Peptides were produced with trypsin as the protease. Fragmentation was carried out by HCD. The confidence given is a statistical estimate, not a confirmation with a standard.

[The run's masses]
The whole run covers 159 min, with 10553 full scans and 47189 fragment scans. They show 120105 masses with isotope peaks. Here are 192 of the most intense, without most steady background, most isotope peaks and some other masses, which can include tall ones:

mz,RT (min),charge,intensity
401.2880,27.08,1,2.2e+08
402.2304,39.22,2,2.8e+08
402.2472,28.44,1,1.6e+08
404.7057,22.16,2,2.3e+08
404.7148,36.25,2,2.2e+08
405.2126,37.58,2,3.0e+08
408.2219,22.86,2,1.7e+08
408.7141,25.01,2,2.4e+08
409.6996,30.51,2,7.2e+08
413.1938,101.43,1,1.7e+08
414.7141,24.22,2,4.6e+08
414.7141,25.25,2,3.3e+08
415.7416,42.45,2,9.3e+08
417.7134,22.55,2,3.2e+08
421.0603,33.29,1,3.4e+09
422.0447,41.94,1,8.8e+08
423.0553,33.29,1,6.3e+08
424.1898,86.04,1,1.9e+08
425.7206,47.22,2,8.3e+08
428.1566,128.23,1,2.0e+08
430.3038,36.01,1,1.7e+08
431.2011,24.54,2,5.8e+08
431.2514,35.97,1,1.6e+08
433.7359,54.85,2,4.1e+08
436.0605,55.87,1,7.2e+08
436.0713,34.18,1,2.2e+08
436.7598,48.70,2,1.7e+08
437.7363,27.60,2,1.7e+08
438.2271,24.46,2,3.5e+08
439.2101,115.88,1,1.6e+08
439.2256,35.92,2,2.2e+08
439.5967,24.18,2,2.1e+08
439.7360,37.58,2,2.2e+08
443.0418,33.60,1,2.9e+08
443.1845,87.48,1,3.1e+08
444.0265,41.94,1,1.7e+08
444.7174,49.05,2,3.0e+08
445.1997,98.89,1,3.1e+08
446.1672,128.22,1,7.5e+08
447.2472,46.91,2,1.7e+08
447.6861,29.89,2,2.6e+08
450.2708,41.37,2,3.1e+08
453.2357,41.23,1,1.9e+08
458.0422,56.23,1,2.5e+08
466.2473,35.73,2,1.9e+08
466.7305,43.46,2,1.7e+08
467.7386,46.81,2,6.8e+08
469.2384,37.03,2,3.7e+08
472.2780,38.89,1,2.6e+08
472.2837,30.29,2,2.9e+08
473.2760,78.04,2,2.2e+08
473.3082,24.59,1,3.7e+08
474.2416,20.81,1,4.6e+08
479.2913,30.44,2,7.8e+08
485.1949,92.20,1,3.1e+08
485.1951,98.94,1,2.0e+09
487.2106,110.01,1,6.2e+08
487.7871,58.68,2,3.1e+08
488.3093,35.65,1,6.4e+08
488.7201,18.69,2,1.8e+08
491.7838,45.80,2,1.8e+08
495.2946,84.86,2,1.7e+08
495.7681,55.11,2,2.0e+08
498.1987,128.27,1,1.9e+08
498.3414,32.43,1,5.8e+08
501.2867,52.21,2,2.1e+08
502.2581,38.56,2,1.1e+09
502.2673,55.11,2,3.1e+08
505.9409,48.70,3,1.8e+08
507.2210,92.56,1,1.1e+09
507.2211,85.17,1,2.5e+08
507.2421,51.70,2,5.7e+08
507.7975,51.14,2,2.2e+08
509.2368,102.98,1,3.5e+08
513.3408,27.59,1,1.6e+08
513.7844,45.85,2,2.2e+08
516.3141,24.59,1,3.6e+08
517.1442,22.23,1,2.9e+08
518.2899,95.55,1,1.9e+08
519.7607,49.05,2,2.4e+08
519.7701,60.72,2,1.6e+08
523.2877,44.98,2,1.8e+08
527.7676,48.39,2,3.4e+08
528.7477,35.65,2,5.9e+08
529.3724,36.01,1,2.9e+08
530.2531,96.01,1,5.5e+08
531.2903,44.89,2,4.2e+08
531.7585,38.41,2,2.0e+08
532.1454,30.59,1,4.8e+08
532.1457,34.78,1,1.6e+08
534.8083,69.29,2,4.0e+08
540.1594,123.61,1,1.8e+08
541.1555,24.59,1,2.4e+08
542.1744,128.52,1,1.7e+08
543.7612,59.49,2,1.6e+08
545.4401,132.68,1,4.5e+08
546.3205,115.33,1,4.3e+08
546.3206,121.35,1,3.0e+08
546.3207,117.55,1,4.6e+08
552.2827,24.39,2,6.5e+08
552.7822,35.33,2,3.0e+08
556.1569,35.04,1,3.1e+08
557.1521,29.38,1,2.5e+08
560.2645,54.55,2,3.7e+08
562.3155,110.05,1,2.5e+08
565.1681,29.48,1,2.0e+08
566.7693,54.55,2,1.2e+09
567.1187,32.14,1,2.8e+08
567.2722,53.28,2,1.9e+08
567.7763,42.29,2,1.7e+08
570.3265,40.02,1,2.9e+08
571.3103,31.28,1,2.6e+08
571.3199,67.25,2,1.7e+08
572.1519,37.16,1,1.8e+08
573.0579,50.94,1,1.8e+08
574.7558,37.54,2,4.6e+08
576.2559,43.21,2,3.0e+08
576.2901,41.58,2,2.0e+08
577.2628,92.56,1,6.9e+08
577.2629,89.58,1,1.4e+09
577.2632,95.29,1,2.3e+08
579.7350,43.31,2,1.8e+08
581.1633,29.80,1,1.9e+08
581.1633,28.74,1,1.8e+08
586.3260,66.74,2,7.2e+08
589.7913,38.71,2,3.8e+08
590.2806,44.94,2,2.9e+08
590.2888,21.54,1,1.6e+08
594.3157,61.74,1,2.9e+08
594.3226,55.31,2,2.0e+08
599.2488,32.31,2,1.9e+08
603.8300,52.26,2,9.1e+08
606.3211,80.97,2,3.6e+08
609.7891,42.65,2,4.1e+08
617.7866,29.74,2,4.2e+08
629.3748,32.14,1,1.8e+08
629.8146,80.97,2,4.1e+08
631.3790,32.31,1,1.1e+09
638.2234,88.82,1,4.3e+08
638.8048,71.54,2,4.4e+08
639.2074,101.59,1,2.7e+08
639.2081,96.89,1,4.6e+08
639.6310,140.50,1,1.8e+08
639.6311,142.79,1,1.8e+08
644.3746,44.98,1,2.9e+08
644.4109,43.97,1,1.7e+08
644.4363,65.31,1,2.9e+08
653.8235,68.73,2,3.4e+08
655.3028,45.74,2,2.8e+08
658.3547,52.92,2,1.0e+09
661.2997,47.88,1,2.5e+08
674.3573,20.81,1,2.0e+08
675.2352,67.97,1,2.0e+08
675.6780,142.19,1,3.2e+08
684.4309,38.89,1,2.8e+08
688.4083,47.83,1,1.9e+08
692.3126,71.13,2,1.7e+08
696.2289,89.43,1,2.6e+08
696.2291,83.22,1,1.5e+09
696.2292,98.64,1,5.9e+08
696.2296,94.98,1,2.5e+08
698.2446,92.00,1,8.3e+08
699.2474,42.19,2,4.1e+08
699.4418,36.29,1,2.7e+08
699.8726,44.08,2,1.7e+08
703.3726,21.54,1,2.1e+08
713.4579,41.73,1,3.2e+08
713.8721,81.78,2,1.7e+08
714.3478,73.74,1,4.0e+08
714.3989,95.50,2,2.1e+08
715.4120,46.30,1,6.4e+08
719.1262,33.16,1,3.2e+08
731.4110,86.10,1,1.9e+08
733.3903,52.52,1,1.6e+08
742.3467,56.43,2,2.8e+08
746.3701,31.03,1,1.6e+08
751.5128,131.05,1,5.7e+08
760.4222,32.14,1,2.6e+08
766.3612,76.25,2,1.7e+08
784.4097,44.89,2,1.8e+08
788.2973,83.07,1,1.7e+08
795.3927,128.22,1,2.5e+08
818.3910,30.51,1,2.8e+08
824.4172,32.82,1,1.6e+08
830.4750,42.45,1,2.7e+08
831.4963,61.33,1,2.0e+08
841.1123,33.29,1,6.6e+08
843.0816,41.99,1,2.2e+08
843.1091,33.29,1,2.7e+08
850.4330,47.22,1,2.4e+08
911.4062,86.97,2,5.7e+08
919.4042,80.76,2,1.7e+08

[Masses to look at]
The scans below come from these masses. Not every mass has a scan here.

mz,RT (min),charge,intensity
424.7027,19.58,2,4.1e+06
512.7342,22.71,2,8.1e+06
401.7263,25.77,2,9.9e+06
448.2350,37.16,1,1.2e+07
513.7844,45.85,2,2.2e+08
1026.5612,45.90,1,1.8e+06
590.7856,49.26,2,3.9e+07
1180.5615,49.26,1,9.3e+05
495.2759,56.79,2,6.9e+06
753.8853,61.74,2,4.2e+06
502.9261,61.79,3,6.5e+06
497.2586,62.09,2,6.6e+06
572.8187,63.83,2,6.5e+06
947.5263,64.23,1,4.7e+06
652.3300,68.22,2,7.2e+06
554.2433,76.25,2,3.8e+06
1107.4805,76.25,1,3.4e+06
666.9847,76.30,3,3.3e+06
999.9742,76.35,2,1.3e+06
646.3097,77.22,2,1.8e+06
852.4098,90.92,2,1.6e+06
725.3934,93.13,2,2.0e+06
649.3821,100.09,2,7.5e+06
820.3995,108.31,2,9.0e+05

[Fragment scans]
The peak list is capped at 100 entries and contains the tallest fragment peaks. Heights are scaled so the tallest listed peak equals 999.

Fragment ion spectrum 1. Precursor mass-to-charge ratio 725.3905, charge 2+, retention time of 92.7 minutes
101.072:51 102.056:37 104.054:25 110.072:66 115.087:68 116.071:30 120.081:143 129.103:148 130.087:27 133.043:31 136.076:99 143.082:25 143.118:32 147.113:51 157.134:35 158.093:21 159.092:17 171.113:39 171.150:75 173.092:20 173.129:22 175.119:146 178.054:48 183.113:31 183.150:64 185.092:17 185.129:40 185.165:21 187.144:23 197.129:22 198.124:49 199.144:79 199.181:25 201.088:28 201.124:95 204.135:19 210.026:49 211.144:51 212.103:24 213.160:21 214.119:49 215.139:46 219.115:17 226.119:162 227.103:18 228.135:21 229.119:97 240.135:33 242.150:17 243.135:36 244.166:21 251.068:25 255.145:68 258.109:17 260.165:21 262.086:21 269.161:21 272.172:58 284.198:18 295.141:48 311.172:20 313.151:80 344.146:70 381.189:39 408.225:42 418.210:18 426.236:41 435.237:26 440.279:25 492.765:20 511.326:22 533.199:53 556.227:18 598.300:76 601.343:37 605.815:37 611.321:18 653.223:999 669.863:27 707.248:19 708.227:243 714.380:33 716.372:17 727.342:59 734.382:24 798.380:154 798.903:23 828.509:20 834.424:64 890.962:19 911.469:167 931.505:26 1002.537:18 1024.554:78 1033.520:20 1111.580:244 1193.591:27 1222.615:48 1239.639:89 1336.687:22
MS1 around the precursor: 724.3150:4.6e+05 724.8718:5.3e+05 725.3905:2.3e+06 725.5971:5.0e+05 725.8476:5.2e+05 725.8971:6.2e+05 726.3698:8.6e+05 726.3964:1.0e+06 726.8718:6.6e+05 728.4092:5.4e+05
Explained peaks: 175.119 -> y(1) +R, 272.172 -> y(2) +P, 435.237 -> y(3) +Y, 598.300 -> y(4) +Y, 727.342 -> y(5) +E, 798.380 -> y(6) +A, 911.469 -> y(7) +L, 1024.554 -> y(8) +I, 1111.580 -> y(9) +S, 1239.639 -> y(10) +Q, 1336.687 -> y(11) +P, 211.144 -> b(2) +IP, 426.236 -> b(4) +QS, 158.093 -> y(1)-17, 255.145 -> y(2)-17, 418.210 -> y(3)-17, 1222.615 -> y(10)-17, 611.321 -> y(10)-18^2, 408.225 -> b(4)-18, 183.150 -> a(2), 295.141 -> int. PQS-18, 313.151 -> int. PQS, 101.072 -> Q immonium, 102.056 -> E immonium, 136.076 -> Y immonium
Assignment: IPQSILAEYYPR
ID confidence: high

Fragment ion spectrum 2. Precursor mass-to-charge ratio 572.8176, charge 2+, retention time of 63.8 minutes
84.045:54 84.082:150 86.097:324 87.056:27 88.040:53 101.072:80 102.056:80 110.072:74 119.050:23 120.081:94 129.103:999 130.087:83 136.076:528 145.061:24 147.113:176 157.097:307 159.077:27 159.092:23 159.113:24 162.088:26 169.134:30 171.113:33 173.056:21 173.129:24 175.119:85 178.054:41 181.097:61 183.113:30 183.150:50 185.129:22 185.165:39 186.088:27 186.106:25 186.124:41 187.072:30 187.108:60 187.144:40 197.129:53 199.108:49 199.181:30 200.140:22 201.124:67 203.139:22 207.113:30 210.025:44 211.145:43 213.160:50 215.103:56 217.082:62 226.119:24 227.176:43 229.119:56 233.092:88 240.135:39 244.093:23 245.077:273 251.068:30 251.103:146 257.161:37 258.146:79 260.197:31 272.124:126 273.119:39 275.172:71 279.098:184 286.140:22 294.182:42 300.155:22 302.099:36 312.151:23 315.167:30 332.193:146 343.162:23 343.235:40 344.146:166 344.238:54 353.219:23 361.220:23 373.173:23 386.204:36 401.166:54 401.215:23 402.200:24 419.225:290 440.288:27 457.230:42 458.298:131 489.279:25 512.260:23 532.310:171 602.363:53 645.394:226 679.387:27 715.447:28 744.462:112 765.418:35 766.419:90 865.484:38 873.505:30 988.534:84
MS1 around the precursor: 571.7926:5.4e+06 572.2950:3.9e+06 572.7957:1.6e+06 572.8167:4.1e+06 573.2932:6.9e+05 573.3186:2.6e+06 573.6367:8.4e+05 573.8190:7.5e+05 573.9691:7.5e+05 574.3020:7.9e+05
Explained peaks: 147.113 -> y(1) +K, 275.172 -> y(2) +Q, 332.193 -> y(3) +G, 419.225 -> y(4) +S, 532.310 -> y(5) +I, 645.394 -> y(6) +L, 744.462 -> y(7) +V, 873.505 -> y(8) +E, 988.534 -> y(9) +D, 157.097 -> b(2) +GV, 272.124 -> b(3) +D, 401.166 -> b(4) +E, 130.087 -> y(1)-17, 257.161 -> y(2)-18, 258.146 -> y(2)-17, 315.167 -> y(3)-17, 401.215 -> y(4)-18, 402.200 -> y(4)-17, 129.103 -> a(2), 373.173 -> a(4), 145.061 -> int. SG, 173.129 -> int. IS-28, 183.113 -> int. IS-18, 185.165 -> int. VL-28, 186.088 -> int. GQ, 187.108 -> int. VD-28, 199.181 -> int. LI-28, 201.124 -> int. IS, 213.160 -> int. VL, 215.103 -> int. VD, 217.082 -> int. DE-28, 227.176 -> int. LI, 229.119 -> int. EV, 245.077 -> int. DE, 273.119 -> int. SGQ, 344.146 -> int. VDE, 386.204 -> int. ISGQ, 457.230 -> int. DEVL, 84.045 -> E-18 immonium, 84.082 -> K-17 immonium, 86.097 -> L/I immonium, 88.040 -> D immonium, 101.072 -> Q immonium, 102.056 -> E immonium
Assignment: GVDEVLISGQK
ID confidence: high

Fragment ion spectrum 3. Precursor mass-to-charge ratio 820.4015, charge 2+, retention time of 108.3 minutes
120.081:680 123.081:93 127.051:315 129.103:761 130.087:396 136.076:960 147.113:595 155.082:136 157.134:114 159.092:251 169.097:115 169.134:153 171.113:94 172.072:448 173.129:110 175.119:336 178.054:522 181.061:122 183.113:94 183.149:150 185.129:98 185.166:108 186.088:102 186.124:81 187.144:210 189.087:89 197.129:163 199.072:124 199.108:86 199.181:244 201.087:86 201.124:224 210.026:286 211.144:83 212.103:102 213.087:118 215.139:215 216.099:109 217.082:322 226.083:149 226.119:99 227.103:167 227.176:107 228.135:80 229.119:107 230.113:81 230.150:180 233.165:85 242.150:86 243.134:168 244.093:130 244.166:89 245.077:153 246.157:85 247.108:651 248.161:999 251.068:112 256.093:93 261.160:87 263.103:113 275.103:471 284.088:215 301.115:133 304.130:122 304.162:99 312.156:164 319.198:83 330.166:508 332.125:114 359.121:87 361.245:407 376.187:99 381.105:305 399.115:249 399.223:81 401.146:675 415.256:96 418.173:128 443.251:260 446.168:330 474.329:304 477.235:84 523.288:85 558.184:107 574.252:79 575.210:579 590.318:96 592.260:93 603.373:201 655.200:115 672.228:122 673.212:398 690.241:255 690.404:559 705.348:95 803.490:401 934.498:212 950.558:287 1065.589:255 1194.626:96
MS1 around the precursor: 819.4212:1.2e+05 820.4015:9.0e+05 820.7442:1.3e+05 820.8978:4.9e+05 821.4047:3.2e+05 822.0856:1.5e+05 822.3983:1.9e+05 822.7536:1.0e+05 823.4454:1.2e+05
Explained peaks: 147.113 -> y(1) +K, 248.161 -> y(2) +T, 361.245 -> y(3) +I, 474.329 -> y(4) +L, 603.373 -> y(5) +E, 690.404 -> y(6) +S, 803.490 -> y(7) +L, 950.558 -> y(8) +F, 1065.589 -> y(9) +D, 1194.626 -> y(10) +E, 275.103 -> b(2) +[-17.0265]-QY, 332.125 -> b(3) +G, 446.168 -> b(4) +N, 575.210 -> b(5) +E, 690.241 -> b(6) +D, 129.103 -> y(1)-18, 130.087 -> y(1)-17, 230.150 -> y(2)-18, 558.184 -> b(5)-17, 672.228 -> b(6)-18, 673.212 -> b(6)-17, 247.108 -> a(2), 304.130 -> a(3), 418.173 -> a(4), 172.072 -> int. GN, 173.129 -> int. LS-28, 183.113 -> int. LS-18, 187.144 -> int. IT-28, 189.087 -> int. SE-28, 197.129 -> int. IT-18, 199.072 -> int. SE-18, 199.181 -> int. LI-28, 201.124 -> int. LS, 215.139 -> int. IT, 216.099 -> int. NE-28, 217.082 -> int. SE, 226.083 -> int. NE-18, 227.176 -> int. LI, 233.165 -> int. FL-28, 243.134 -> int. EL, 244.093 -> int. NE, 245.077 -> int. ED, 261.160 -> int. FL, 263.103 -> int. DF, 301.115 -> int. GNE, 312.156 -> int. LSE-18, 330.166 -> int. LSE, 359.121 -> int. NED, 376.187 -> int. DFL, 443.251 -> int. LSEL, 477.235 -> int. FLSE, 120.081 -> F immonium, 136.076 -> Y immonium
Assignment: [-17.0265]-QYGNEDFLSELITK
ID confidence: high

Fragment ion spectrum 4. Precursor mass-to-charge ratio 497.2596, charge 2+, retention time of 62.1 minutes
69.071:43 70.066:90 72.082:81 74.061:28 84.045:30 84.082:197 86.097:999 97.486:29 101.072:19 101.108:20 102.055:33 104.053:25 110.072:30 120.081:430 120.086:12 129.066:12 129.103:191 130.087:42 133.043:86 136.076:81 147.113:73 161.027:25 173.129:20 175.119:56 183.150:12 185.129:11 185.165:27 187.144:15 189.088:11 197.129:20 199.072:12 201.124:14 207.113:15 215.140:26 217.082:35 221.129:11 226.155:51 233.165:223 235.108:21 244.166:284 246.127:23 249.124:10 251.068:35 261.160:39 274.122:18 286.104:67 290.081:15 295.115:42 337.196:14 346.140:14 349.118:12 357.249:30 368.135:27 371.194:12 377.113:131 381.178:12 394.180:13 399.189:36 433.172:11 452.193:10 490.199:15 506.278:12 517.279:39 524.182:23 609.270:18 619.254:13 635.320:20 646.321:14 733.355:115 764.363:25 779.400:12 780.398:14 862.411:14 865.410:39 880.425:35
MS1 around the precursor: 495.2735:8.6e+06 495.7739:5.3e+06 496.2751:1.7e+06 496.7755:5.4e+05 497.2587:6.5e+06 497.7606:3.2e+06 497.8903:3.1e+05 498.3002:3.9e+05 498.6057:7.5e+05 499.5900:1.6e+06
Explained peaks: 147.113 -> y(1) +K, 244.166 -> y(2) +P, 357.249 -> y(3) +L, 517.279 -> y(4) +C[+57.0215], 646.321 -> y(5) +E, 733.355 -> y(6) +S, 880.425 -> y(7) +F, 261.160 -> b(2) +IF, 129.103 -> y(1)-18, 130.087 -> y(1)-17, 226.155 -> y(2)-18, 862.411 -> y(7)-18, 619.254 -> b(5)-18, 233.165 -> a(2), 189.088 -> int. SE-28, 199.072 -> int. SE-18, 207.113 -> int. FS-28, 217.082 -> int. SE, 235.108 -> int. FS, 246.127 -> int. C[+57.0215]L-28, 274.122 -> int. C[+57.0215]L, 290.081 -> int. EC[+57.0215], 377.113 -> int. SEC[+57.0215], 490.199 -> int. SEC[+57.0215]L, 524.182 -> int. FSEC[+57.0215], 70.066 -> P immonium, 84.045 -> E-18 immonium, 84.082 -> K-17 immonium, 86.097 -> L/I immonium, 101.108 -> K immonium, 102.055 -> E immonium, 120.081 -> F immonium, 133.043 -> C(cam) immonium
Assignment: IFSEC[+57.0215]LPK
ID confidence: high

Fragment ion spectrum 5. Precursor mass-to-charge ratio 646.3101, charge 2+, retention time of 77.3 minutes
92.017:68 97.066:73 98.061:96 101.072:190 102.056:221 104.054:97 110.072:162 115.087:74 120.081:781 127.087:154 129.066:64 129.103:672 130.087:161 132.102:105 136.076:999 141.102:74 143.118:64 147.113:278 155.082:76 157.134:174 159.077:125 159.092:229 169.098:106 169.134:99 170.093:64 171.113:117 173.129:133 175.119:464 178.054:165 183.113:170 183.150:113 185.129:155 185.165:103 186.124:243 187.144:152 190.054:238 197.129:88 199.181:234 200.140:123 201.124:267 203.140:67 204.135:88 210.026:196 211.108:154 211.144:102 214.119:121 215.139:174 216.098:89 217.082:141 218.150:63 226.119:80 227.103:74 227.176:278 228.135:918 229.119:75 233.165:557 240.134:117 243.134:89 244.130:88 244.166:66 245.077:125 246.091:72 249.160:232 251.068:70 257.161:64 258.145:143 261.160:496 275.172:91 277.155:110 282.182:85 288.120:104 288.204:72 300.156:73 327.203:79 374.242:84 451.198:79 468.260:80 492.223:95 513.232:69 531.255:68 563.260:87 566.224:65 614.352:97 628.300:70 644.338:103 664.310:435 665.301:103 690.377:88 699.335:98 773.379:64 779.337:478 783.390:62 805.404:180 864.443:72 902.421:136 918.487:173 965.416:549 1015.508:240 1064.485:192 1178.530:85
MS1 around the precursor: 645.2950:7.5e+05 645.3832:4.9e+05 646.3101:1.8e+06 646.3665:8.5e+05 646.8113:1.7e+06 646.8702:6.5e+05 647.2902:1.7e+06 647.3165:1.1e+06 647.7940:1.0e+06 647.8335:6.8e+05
Explained peaks: 175.119 -> y(1) +R, 492.223 -> y(4) +GME, 563.260 -> y(5) +A, 664.310 -> y(6) +T, 779.337 -> y(7) +D, 965.416 -> y(8) +W, 1064.485 -> y(9) +V, 1178.530 -> y(10) +N, 228.135 -> b(2) +IN, 327.203 -> b(3) +V, 211.108 -> b(2)-17, 200.140 -> a(2), 288.120 -> int. DTA, 102.056 -> E immonium, 104.054 -> M immonium, 159.092 -> W immonium
Assignment: INVWDTAGMER
ID confidence: high

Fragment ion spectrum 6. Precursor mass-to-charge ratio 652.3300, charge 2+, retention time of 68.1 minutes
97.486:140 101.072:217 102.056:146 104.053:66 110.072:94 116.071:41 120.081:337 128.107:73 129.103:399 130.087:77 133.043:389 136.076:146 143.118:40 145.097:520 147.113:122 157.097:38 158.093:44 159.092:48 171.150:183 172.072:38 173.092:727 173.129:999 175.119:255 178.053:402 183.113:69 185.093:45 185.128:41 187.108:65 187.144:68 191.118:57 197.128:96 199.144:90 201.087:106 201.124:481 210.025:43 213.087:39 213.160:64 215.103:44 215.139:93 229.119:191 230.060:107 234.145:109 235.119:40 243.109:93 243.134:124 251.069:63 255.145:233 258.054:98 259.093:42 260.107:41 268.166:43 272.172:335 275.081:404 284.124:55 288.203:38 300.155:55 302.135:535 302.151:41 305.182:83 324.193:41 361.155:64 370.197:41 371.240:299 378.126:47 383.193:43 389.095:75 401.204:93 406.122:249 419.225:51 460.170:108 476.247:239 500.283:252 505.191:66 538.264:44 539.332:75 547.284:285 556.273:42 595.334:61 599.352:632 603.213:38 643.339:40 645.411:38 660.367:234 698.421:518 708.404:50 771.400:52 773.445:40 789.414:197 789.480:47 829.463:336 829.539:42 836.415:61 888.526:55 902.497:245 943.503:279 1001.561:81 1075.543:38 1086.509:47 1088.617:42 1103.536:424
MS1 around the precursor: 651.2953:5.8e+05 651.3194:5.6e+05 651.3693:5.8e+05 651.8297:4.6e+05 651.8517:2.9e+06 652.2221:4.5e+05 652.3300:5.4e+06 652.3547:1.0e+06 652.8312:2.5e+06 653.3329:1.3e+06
Explained peaks: 175.119 -> y(1) +R, 272.172 -> y(2) +P, 371.240 -> y(3) +V, 500.283 -> y(4) +E, 599.352 -> y(5) +V, 698.421 -> y(6) +V, 829.463 -> y(7) +M, 943.503 -> y(8) +N, 1103.536 -> y(9) +C[+57.0215], 201.124 -> b(2) +TV, 361.155 -> b(3) +C[+57.0215], 158.093 -> y(1)-17, 255.145 -> y(2)-17, 1086.509 -> y(9)-17, 183.113 -> b(2)-18, 173.129 -> a(2), 406.122 -> int. C[+57.0215]NM, 505.191 -> int. VC[+57.0215]NM, 102.056 -> E immonium, 104.053 -> M immonium, 133.043 -> C(cam) immonium
Assignment: TVC[+57.0215]NMVVEVPR
ID confidence: high

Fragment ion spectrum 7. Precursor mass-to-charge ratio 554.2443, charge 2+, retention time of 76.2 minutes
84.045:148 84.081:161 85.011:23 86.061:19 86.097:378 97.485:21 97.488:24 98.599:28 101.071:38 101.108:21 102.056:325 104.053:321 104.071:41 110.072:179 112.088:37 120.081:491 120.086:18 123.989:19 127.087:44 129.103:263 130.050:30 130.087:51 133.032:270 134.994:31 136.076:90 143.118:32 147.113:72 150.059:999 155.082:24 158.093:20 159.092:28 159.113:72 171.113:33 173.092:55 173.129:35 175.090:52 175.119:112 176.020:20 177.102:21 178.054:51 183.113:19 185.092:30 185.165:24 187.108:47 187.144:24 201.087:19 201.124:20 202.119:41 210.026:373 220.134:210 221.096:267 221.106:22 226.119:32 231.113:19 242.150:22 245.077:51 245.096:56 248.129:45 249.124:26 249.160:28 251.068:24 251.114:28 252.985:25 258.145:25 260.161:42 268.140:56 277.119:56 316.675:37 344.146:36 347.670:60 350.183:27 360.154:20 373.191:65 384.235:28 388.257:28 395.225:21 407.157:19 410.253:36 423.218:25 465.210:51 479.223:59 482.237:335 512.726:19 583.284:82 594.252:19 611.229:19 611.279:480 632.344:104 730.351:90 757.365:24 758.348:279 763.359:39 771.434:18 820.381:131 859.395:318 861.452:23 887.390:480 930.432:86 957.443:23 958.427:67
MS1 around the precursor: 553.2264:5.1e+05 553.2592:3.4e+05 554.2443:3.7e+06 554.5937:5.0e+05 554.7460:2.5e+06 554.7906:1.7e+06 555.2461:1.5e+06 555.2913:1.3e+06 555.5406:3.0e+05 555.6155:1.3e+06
Explained peaks: 150.059 -> y(1) +M, 221.096 -> y(2) +A, 268.140 -> b(2) +[-17.0265]-QR, 482.237 -> b(4) +VD, 611.279 -> b(5) +E, 758.348 -> b(6) +F, 887.390 -> b(7) +E, 958.427 -> b(8) +A, 251.114 -> b(2)-17, 350.183 -> b(3)-17, 465.210 -> b(4)-17, 594.252 -> b(5)-17, 84.045 -> a(1), 583.284 -> a(5), 730.351 -> a(6), 859.395 -> a(7), 930.432 -> a(8), 173.092 -> int. EA-28, 201.087 -> int. EA, 245.077 -> int. DE, 249.124 -> int. EF-28, 277.119 -> int. EF, 344.146 -> int. VDE, 101.071 -> Q immonium, 102.056 -> E immonium, 104.053 -> M immonium, 112.088 -> R-17 immonium, 120.081 -> F immonium
Assignment: [-17.0265]-QRVDEFEAM
ID confidence: high

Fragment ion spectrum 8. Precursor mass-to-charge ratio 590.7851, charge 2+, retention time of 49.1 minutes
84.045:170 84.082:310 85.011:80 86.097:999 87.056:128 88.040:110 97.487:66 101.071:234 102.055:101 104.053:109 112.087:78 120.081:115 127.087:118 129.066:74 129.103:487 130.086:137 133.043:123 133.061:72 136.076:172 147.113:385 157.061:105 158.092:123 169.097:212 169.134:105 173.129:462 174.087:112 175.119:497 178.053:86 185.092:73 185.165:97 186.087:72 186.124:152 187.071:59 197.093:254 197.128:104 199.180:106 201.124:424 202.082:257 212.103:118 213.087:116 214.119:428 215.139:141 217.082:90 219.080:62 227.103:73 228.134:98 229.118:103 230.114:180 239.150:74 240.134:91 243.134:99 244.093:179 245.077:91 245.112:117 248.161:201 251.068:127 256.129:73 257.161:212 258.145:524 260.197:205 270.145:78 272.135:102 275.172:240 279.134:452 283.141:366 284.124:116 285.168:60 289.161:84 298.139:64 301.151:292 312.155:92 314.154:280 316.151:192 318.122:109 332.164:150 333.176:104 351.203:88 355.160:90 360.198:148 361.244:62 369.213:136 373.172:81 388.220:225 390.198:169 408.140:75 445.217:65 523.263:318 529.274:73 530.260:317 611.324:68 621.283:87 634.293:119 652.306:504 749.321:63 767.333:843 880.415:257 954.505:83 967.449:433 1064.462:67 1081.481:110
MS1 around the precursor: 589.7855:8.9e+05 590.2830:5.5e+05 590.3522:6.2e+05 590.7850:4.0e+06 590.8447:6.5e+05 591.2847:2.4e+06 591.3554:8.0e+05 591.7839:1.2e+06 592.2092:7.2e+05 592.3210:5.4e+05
Explained peaks: 175.119 -> y(1) +R, 289.161 -> y(2) +N, 360.198 -> y(3) +A, 523.263 -> y(4) +Y, 652.306 -> y(5) +E, 767.333 -> y(6) +D, 880.415 -> y(7) +I, 967.449 -> y(8) +S, 214.119 -> b(2) +VN, 301.151 -> b(3) +S, 158.092 -> y(1)-17, 272.135 -> y(2)-17, 634.293 -> y(5)-18, 749.321 -> y(6)-18, 1064.462 -> y(9)-17, 197.093 -> b(2)-17, 283.141 -> b(3)-18, 284.124 -> b(3)-17, 186.124 -> a(2), 298.139 -> int. SID-18, 316.151 -> int. SID, 408.140 -> int. DEY, 84.045 -> E-18 immonium, 86.097 -> L/I immonium, 87.056 -> N immonium, 88.040 -> D immonium, 102.055 -> E immonium, 112.087 -> R-17 immonium, 136.076 -> Y immonium
Assignment: VNSIDEYANR
ID confidence: high

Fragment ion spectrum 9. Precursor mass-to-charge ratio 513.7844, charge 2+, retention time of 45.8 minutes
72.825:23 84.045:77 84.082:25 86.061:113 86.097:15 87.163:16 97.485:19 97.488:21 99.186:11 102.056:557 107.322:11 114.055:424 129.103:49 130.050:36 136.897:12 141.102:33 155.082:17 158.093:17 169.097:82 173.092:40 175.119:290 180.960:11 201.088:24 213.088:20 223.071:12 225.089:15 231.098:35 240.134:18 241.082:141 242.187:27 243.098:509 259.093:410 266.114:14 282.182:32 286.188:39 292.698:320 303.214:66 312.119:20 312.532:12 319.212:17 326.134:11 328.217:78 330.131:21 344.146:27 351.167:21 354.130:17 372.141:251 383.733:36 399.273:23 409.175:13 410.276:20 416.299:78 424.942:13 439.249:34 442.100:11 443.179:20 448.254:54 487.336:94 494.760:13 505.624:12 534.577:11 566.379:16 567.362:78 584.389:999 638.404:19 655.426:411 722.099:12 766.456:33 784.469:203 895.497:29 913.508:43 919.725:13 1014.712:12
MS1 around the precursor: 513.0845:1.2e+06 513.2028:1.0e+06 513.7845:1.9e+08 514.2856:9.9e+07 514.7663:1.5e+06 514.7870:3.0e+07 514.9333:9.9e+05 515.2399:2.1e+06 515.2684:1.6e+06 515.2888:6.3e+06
Explained peaks: 175.119 -> y(1) +R, 303.214 -> y(2) +K, 416.299 -> y(3) +L, 487.336 -> y(4) +A, 584.389 -> y(5) +P, 292.698 -> y(5)^2, 655.426 -> y(6) +A, 328.217 -> y(6)^2, 784.469 -> y(7) +E, 913.508 -> y(8) +E, 114.055 -> b(1) +[+42.0106]-A, 243.098 -> b(2) +E, 372.141 -> b(3) +E, 443.179 -> b(4) +A, 158.093 -> y(1)-17, 286.188 -> y(2)-17, 399.273 -> y(3)-17, 567.362 -> y(5)-17, 638.404 -> y(6)-17, 766.456 -> y(7)-18, 383.733 -> y(7)-18^2, 895.497 -> y(8)-18, 448.254 -> y(8)-18^2, 225.089 -> b(2)-18, 354.130 -> b(3)-18, 86.061 -> a(1), 344.146 -> a(3), 141.102 -> int. AP-28, 169.097 -> int. AP, 173.092 -> int. EA-28, 201.088 -> int. EA, 231.098 -> int. EE-28, 240.134 -> int. APA, 241.082 -> int. EE-18, 242.187 -> int. LK, 259.093 -> int. EE, 282.182 -> int. PAL, 312.119 -> int. EEA-18, 330.131 -> int. EEA, 410.276 -> int. PALK, 84.045 -> E-18 immonium, 84.082 -> K-17 immonium, 86.097 -> L/I immonium, 102.056 -> E immonium
Assignment: [+42.0106]-AEEAPALKR
ID confidence: high

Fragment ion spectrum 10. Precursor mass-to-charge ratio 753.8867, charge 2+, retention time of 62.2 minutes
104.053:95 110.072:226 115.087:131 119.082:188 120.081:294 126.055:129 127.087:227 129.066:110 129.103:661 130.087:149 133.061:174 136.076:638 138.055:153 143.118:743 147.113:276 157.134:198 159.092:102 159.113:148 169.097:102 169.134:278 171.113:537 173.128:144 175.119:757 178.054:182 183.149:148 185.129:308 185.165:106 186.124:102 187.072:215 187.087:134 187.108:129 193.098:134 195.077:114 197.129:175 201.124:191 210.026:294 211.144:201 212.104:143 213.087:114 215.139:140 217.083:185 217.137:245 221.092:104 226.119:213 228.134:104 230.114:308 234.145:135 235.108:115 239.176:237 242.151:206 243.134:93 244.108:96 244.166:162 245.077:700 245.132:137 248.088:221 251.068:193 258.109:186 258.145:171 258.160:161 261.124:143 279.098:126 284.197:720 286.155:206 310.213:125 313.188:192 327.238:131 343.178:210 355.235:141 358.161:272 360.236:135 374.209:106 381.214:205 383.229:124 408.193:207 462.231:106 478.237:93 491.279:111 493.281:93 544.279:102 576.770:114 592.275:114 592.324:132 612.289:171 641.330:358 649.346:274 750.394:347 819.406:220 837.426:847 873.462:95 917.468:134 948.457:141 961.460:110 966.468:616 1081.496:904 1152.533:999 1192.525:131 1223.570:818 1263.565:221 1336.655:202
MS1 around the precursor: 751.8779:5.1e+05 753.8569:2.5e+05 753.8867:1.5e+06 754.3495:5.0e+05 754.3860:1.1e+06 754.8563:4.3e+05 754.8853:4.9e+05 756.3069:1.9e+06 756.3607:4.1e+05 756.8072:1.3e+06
Explained peaks: 175.119 -> y(1) +R, 360.236 -> y(3) +GK, 491.279 -> y(4) +M, 592.324 -> y(5) +T, 649.346 -> y(6) +G, 750.394 -> y(7) +T, 837.426 -> y(8) +S, 966.468 -> y(9) +E, 1081.496 -> y(10) +D, 1152.533 -> y(11) +A, 576.770 -> y(11)^2, 1223.570 -> y(12) +A, 612.289 -> y(12)^2, 1336.655 -> y(13) +L, 171.113 -> b(2) +GI, 284.197 -> b(3) +L, 355.235 -> b(4) +A, 948.457 -> y(9)-18, 143.118 -> a(2), 327.238 -> a(4), 258.109 -> int. AAD, 104.053 -> M immonium
Assignment: GILAADESTGTMGKR
ID confidence: high

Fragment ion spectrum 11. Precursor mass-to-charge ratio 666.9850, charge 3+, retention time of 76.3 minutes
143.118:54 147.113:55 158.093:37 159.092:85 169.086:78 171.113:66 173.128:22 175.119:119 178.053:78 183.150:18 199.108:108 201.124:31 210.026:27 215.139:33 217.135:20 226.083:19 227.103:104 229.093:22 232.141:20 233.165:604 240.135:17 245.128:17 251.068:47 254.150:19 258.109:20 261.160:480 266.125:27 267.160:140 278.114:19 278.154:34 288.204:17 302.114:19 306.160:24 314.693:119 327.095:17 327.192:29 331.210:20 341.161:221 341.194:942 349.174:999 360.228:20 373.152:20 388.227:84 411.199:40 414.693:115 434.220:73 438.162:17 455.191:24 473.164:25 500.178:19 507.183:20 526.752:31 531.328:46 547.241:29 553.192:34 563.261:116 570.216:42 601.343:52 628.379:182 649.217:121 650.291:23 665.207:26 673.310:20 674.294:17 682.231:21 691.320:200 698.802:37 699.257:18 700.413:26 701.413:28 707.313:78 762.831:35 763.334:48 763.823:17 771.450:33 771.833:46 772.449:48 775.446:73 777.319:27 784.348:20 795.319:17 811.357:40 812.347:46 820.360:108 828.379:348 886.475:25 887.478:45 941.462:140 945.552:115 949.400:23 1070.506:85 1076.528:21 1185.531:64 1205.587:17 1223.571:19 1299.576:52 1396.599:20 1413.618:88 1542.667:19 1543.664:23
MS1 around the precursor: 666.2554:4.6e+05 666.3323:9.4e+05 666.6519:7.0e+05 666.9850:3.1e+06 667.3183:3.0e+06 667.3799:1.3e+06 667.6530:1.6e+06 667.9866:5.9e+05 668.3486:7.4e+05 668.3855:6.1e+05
Explained peaks: 175.119 -> y(1) +R, 306.160 -> y(2) +M, 434.220 -> y(3) +Q, 563.261 -> y(4) +E, 691.320 -> y(5) +Q, 828.379 -> y(6) +H, 414.693 -> y(6)^2, 941.462 -> y(7) +I, 1070.506 -> y(8) +E, 1185.531 -> y(9) +D, 1299.576 -> y(10) +N, 650.291 -> y(10)^2, 1413.618 -> y(11) +N, 707.313 -> y(11)^2, 1542.667 -> y(12) +E, 771.833 -> y(12)^2, 820.360 -> y(13)^2 +P, 547.241 -> y(13)^3, 261.160 -> b(2) +FL, 360.228 -> b(3) +V, 158.093 -> y(1)-17, 673.310 -> y(5)-18, 674.294 -> y(5)-17, 811.357 -> y(6)-17, 526.752 -> y(8)-18^2, 1396.599 -> y(11)-17, 698.802 -> y(11)-17^2, 762.831 -> y(12)-18^2, 233.165 -> a(2), 455.191 -> int. PENN, 473.164 -> int. ENND, 570.216 -> int. PENND, 699.257 -> int. PENNDE, 763.334 -> y(12)-18^2+i, 1543.664 -> y(12)+i
Assignment: FLVPENNDEIHQEQMR
ID confidence: high

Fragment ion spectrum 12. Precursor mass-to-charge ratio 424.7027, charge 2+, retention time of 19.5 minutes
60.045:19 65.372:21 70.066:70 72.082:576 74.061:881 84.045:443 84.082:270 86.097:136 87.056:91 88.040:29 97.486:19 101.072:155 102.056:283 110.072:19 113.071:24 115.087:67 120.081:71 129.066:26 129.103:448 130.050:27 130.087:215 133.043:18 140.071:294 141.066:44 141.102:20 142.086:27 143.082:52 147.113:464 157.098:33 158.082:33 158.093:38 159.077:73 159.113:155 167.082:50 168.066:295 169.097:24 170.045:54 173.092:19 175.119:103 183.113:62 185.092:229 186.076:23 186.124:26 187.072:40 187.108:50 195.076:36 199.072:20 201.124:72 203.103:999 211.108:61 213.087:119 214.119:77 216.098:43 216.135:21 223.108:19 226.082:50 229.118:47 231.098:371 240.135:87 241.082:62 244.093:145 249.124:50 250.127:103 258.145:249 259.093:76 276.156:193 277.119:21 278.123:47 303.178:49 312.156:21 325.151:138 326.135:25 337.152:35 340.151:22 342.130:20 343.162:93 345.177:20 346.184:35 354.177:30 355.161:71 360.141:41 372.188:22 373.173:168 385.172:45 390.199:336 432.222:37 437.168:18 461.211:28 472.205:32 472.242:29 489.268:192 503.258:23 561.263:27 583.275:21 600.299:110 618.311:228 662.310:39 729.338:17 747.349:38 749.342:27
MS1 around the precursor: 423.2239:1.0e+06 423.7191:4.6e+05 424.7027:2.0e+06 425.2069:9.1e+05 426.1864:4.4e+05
Explained peaks: 147.113 -> y(1) +K, 276.156 -> y(2) +E, 390.199 -> y(3) +N, 489.268 -> y(4) +V, 618.311 -> y(5) +E, 747.349 -> y(6) +E, 231.098 -> b(2) +TE, 360.141 -> b(3) +E, 129.103 -> y(1)-18, 130.087 -> y(1)-17, 258.145 -> y(2)-18, 372.188 -> y(3)-18, 373.173 -> y(3)-17, 472.242 -> y(4)-17, 600.299 -> y(5)-18, 729.338 -> y(6)-18, 213.087 -> b(2)-18, 342.130 -> b(3)-18, 74.061 -> a(1), 203.103 -> a(2), 186.124 -> int. VN-28, 201.124 -> int. EV-28, 211.108 -> int. EV-18, 214.119 -> int. VN, 216.098 -> int. NE-28, 226.082 -> int. NE-18, 229.118 -> int. EV, 241.082 -> int. EE-18, 244.093 -> int. NE, 259.093 -> int. EE, 325.151 -> int. EVN-18, 343.162 -> int. EVN, 472.205 -> int. EEVN, 72.082 -> V immonium, 84.045 -> E-18 immonium, 84.082 -> K-17 immonium, 87.056 -> N immonium, 102.056 -> E immonium
Assignment: TEEVNEK
ID confidence: fairly high

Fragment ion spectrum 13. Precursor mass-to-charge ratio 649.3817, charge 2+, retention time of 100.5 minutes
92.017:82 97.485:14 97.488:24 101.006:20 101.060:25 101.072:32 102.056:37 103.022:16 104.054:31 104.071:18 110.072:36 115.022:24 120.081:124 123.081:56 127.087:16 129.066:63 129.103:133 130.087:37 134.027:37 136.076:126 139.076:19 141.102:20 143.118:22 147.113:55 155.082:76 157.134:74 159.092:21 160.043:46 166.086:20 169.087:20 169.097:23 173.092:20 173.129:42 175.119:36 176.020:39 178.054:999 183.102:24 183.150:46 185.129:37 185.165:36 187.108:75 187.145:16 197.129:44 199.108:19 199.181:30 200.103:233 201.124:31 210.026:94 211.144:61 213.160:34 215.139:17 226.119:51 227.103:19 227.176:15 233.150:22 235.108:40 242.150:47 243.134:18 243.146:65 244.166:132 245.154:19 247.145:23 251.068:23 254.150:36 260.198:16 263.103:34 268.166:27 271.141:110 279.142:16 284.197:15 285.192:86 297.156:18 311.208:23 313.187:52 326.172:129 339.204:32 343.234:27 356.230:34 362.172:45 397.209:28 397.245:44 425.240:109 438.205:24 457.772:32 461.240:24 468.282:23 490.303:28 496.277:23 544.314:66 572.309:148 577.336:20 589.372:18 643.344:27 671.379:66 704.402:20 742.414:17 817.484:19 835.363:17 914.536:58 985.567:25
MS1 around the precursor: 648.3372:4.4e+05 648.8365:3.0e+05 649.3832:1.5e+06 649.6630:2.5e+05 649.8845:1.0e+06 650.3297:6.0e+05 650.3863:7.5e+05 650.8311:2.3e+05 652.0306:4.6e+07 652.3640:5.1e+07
Explained peaks: 147.113 -> y(1) +K, 244.166 -> y(2) +P, 343.234 -> y(3) +V, 490.303 -> y(4) +F, 589.372 -> y(5) +V, 704.402 -> y(6) +D, 817.484 -> y(7) +I, 914.536 -> y(8) +P, 457.772 -> y(8)^2, 985.567 -> y(9) +A, 129.066 -> b(2) +AG, 200.103 -> b(3) +A, 313.187 -> b(4) +L, 129.103 -> y(1)-18, 130.087 -> y(1)-17, 101.072 -> a(2), 285.192 -> a(4), 120.081 -> F immonium
Assignment: AGALAPIDVFVPK
ID confidence: high

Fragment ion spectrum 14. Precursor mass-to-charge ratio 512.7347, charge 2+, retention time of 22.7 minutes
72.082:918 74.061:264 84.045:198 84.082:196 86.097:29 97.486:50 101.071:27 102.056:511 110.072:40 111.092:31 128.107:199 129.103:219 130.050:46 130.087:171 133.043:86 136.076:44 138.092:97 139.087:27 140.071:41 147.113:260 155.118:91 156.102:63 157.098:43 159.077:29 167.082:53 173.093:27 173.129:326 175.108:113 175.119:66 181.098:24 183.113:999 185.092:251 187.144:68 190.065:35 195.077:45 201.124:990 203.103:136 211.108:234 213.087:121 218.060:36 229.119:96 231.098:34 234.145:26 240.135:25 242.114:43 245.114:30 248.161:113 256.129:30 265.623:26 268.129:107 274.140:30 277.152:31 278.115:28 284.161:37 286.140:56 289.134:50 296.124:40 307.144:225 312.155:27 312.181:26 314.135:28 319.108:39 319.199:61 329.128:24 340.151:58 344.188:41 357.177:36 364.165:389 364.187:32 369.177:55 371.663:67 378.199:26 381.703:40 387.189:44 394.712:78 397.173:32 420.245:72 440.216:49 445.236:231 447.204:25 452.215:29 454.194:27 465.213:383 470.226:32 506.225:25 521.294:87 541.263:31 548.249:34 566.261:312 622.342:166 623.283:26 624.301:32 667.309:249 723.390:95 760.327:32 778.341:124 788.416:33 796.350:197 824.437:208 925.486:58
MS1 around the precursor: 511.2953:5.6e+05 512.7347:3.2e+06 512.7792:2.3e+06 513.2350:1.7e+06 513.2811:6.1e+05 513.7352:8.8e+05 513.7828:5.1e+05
Explained peaks: 147.113 -> y(1) +K, 307.144 -> y(2) +C[+57.0215], 364.165 -> y(3) +G, 465.213 -> y(4) +T, 566.261 -> y(5) +T, 667.309 -> y(6) +T, 796.350 -> y(7) +E, 229.119 -> b(2) +EV, 129.103 -> y(1)-18, 130.087 -> y(1)-17, 289.134 -> y(2)-18, 447.204 -> y(4)-18, 548.249 -> y(5)-18, 778.341 -> y(7)-18, 211.108 -> b(2)-18, 340.151 -> b(3)-18, 102.056 -> a(1), 201.124 -> a(2), 159.077 -> int. TG, 175.108 -> int. TT-28, 185.092 -> int. TT-18, 190.065 -> int. GC[+57.0215]-28, 203.103 -> int. TT, 213.087 -> int. ET-18, 218.060 -> int. GC[+57.0215], 231.098 -> int. ET, 319.108 -> int. TGC[+57.0215], 72.082 -> V immonium, 74.061 -> T immonium, 84.045 -> E-18 immonium, 84.082 -> K-17 immonium, 133.043 -> C(cam) immonium
Assignment: EVETTTGC[+57.0215]K
ID confidence: high

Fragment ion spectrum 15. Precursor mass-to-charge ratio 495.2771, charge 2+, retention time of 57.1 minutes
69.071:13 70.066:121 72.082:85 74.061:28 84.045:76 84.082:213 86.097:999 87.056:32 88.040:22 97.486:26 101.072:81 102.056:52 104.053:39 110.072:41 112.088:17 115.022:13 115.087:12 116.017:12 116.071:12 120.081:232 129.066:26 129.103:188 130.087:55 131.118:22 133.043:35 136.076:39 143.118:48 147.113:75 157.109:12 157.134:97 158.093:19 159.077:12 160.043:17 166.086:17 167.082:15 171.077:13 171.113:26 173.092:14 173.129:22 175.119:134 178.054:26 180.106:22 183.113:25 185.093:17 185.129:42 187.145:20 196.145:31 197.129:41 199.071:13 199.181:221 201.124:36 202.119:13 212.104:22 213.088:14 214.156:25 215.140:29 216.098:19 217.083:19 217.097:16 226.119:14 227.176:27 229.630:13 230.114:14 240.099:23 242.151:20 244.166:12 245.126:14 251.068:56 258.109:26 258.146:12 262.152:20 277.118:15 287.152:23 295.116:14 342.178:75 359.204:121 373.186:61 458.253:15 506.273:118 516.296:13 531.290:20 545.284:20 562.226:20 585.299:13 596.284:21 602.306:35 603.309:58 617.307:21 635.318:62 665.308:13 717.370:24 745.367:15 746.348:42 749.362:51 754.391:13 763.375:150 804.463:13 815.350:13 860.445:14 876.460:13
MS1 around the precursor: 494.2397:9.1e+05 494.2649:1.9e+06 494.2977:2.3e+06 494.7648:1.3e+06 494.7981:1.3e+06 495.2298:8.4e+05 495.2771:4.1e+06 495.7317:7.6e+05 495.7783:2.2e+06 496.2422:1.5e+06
Explained peaks: 175.119 -> y(1) +R, 262.152 -> y(2) +S, 359.204 -> y(3) +P, 506.273 -> y(4) +F, 635.318 -> y(5) +E, 763.375 -> y(6) +Q, 876.460 -> y(7) +I, 227.176 -> b(2) +LI, 157.109 -> y(1)-18, 158.093 -> y(1)-17, 245.126 -> y(2)-17, 342.178 -> y(3)-17, 617.307 -> y(5)-18, 745.367 -> y(6)-18, 746.348 -> y(6)-17, 373.186 -> y(6)-18^2, 199.181 -> a(2), 167.082 -> int. PS-18, 185.093 -> int. PS, 214.156 -> int. IQ-28, 230.114 -> int. QE-28, 240.099 -> int. QE-18, 242.151 -> int. IQ, 258.109 -> int. QE, 277.118 -> int. EF, 70.066 -> P immonium, 84.045 -> E-18 immonium, 86.097 -> L/I immonium, 101.072 -> Q immonium, 102.056 -> E immonium, 112.088 -> R-17 immonium, 120.081 -> F immonium
Assignment: LIQEFPSR
ID confidence: low
Other possibilities: ILQEFPSR (low)

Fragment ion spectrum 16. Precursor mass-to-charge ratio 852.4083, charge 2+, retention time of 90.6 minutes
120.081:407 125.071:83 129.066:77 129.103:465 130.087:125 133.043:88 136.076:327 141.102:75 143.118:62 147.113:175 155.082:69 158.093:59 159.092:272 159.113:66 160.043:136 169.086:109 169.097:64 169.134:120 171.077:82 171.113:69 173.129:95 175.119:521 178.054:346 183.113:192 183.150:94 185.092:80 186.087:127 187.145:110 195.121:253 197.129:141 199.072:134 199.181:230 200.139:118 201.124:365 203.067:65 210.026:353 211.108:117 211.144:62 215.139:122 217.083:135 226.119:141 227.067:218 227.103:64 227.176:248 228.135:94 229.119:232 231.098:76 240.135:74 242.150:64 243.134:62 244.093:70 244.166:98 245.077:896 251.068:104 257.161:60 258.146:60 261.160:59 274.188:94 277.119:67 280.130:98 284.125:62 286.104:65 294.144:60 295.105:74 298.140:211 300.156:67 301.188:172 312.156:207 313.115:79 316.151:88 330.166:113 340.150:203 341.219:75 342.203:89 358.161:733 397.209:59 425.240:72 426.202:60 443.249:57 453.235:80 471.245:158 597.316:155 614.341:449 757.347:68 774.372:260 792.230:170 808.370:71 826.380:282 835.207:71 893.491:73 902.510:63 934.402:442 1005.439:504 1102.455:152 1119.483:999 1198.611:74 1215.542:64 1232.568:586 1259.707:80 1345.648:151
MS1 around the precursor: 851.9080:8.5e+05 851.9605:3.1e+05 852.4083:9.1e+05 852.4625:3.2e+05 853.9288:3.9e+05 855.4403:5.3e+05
Explained peaks: 175.119 -> y(1) +R, 274.188 -> y(2) +V, 614.341 -> y(5) +PGW, 774.372 -> y(6) +C[+57.0215], 934.402 -> y(7) +C[+57.0215], 1005.439 -> y(8) +A, 1119.483 -> y(9) +N, 1232.568 -> y(10) +L, 1345.648 -> y(11) +L, 245.077 -> b(2) +ED, 358.161 -> b(3) +I, 471.245 -> b(4) +L, 158.093 -> y(1)-17, 257.161 -> y(2)-17, 597.316 -> y(5)-17, 757.347 -> y(6)-17, 1102.455 -> y(9)-17, 1215.542 -> y(10)-17, 227.067 -> b(2)-18, 340.150 -> b(3)-18, 453.235 -> b(4)-18, 217.083 -> a(2), 330.166 -> a(3), 443.249 -> a(4), 155.082 -> int. PG, 186.087 -> int. NA, 199.181 -> int. IL-28, 200.139 -> int. LN-28, 201.124 -> int. DI-28, 227.176 -> int. IL, 228.135 -> int. LN, 229.119 -> int. DI, 341.219 -> int. LLN, 342.203 -> int. DIL, 133.043 -> C(cam) immonium, 159.092 -> W immonium
Assignment: EDILLNAC[+57.0215]C[+57.0215]PGWVR at M+1
ID confidence: high

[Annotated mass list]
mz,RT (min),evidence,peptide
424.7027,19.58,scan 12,TEEVNEK
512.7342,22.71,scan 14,EVETTTGC[+57.0215]K
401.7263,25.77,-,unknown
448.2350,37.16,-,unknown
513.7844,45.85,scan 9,[+42.0106]-AEEAPALKR
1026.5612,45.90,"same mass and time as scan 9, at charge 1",[+42.0106]-AEEAPALKR
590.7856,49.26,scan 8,VNSIDEYANR
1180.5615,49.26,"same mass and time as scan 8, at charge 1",VNSIDEYANR
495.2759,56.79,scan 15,LIQEFPSR (I or L uncertain)
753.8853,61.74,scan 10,GILAADESTGTMGKR
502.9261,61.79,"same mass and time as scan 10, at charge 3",GILAADESTGTMGKR
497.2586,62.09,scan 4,IFSEC[+57.0215]LPK
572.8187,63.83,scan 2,GVDEVLISGQK
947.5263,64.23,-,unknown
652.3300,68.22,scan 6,TVC[+57.0215]NMVVEVPR
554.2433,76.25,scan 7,[-17.0265]-QRVDEFEAM
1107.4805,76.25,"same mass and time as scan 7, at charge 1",[-17.0265]-QRVDEFEAM
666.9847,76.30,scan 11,FLVPENNDEIHQEQMR
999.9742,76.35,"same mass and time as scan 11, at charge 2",FLVPENNDEIHQEQMR
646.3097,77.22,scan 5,INVWDTAGMER
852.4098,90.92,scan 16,EDILLNAC[+57.0215]C[+57.0215]PGWVR at M+1
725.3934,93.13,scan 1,IPQSILAEYYPR
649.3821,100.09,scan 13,AGALAPIDVFVPK
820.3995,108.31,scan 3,[-17.0265]-QYGNEDFLSELITK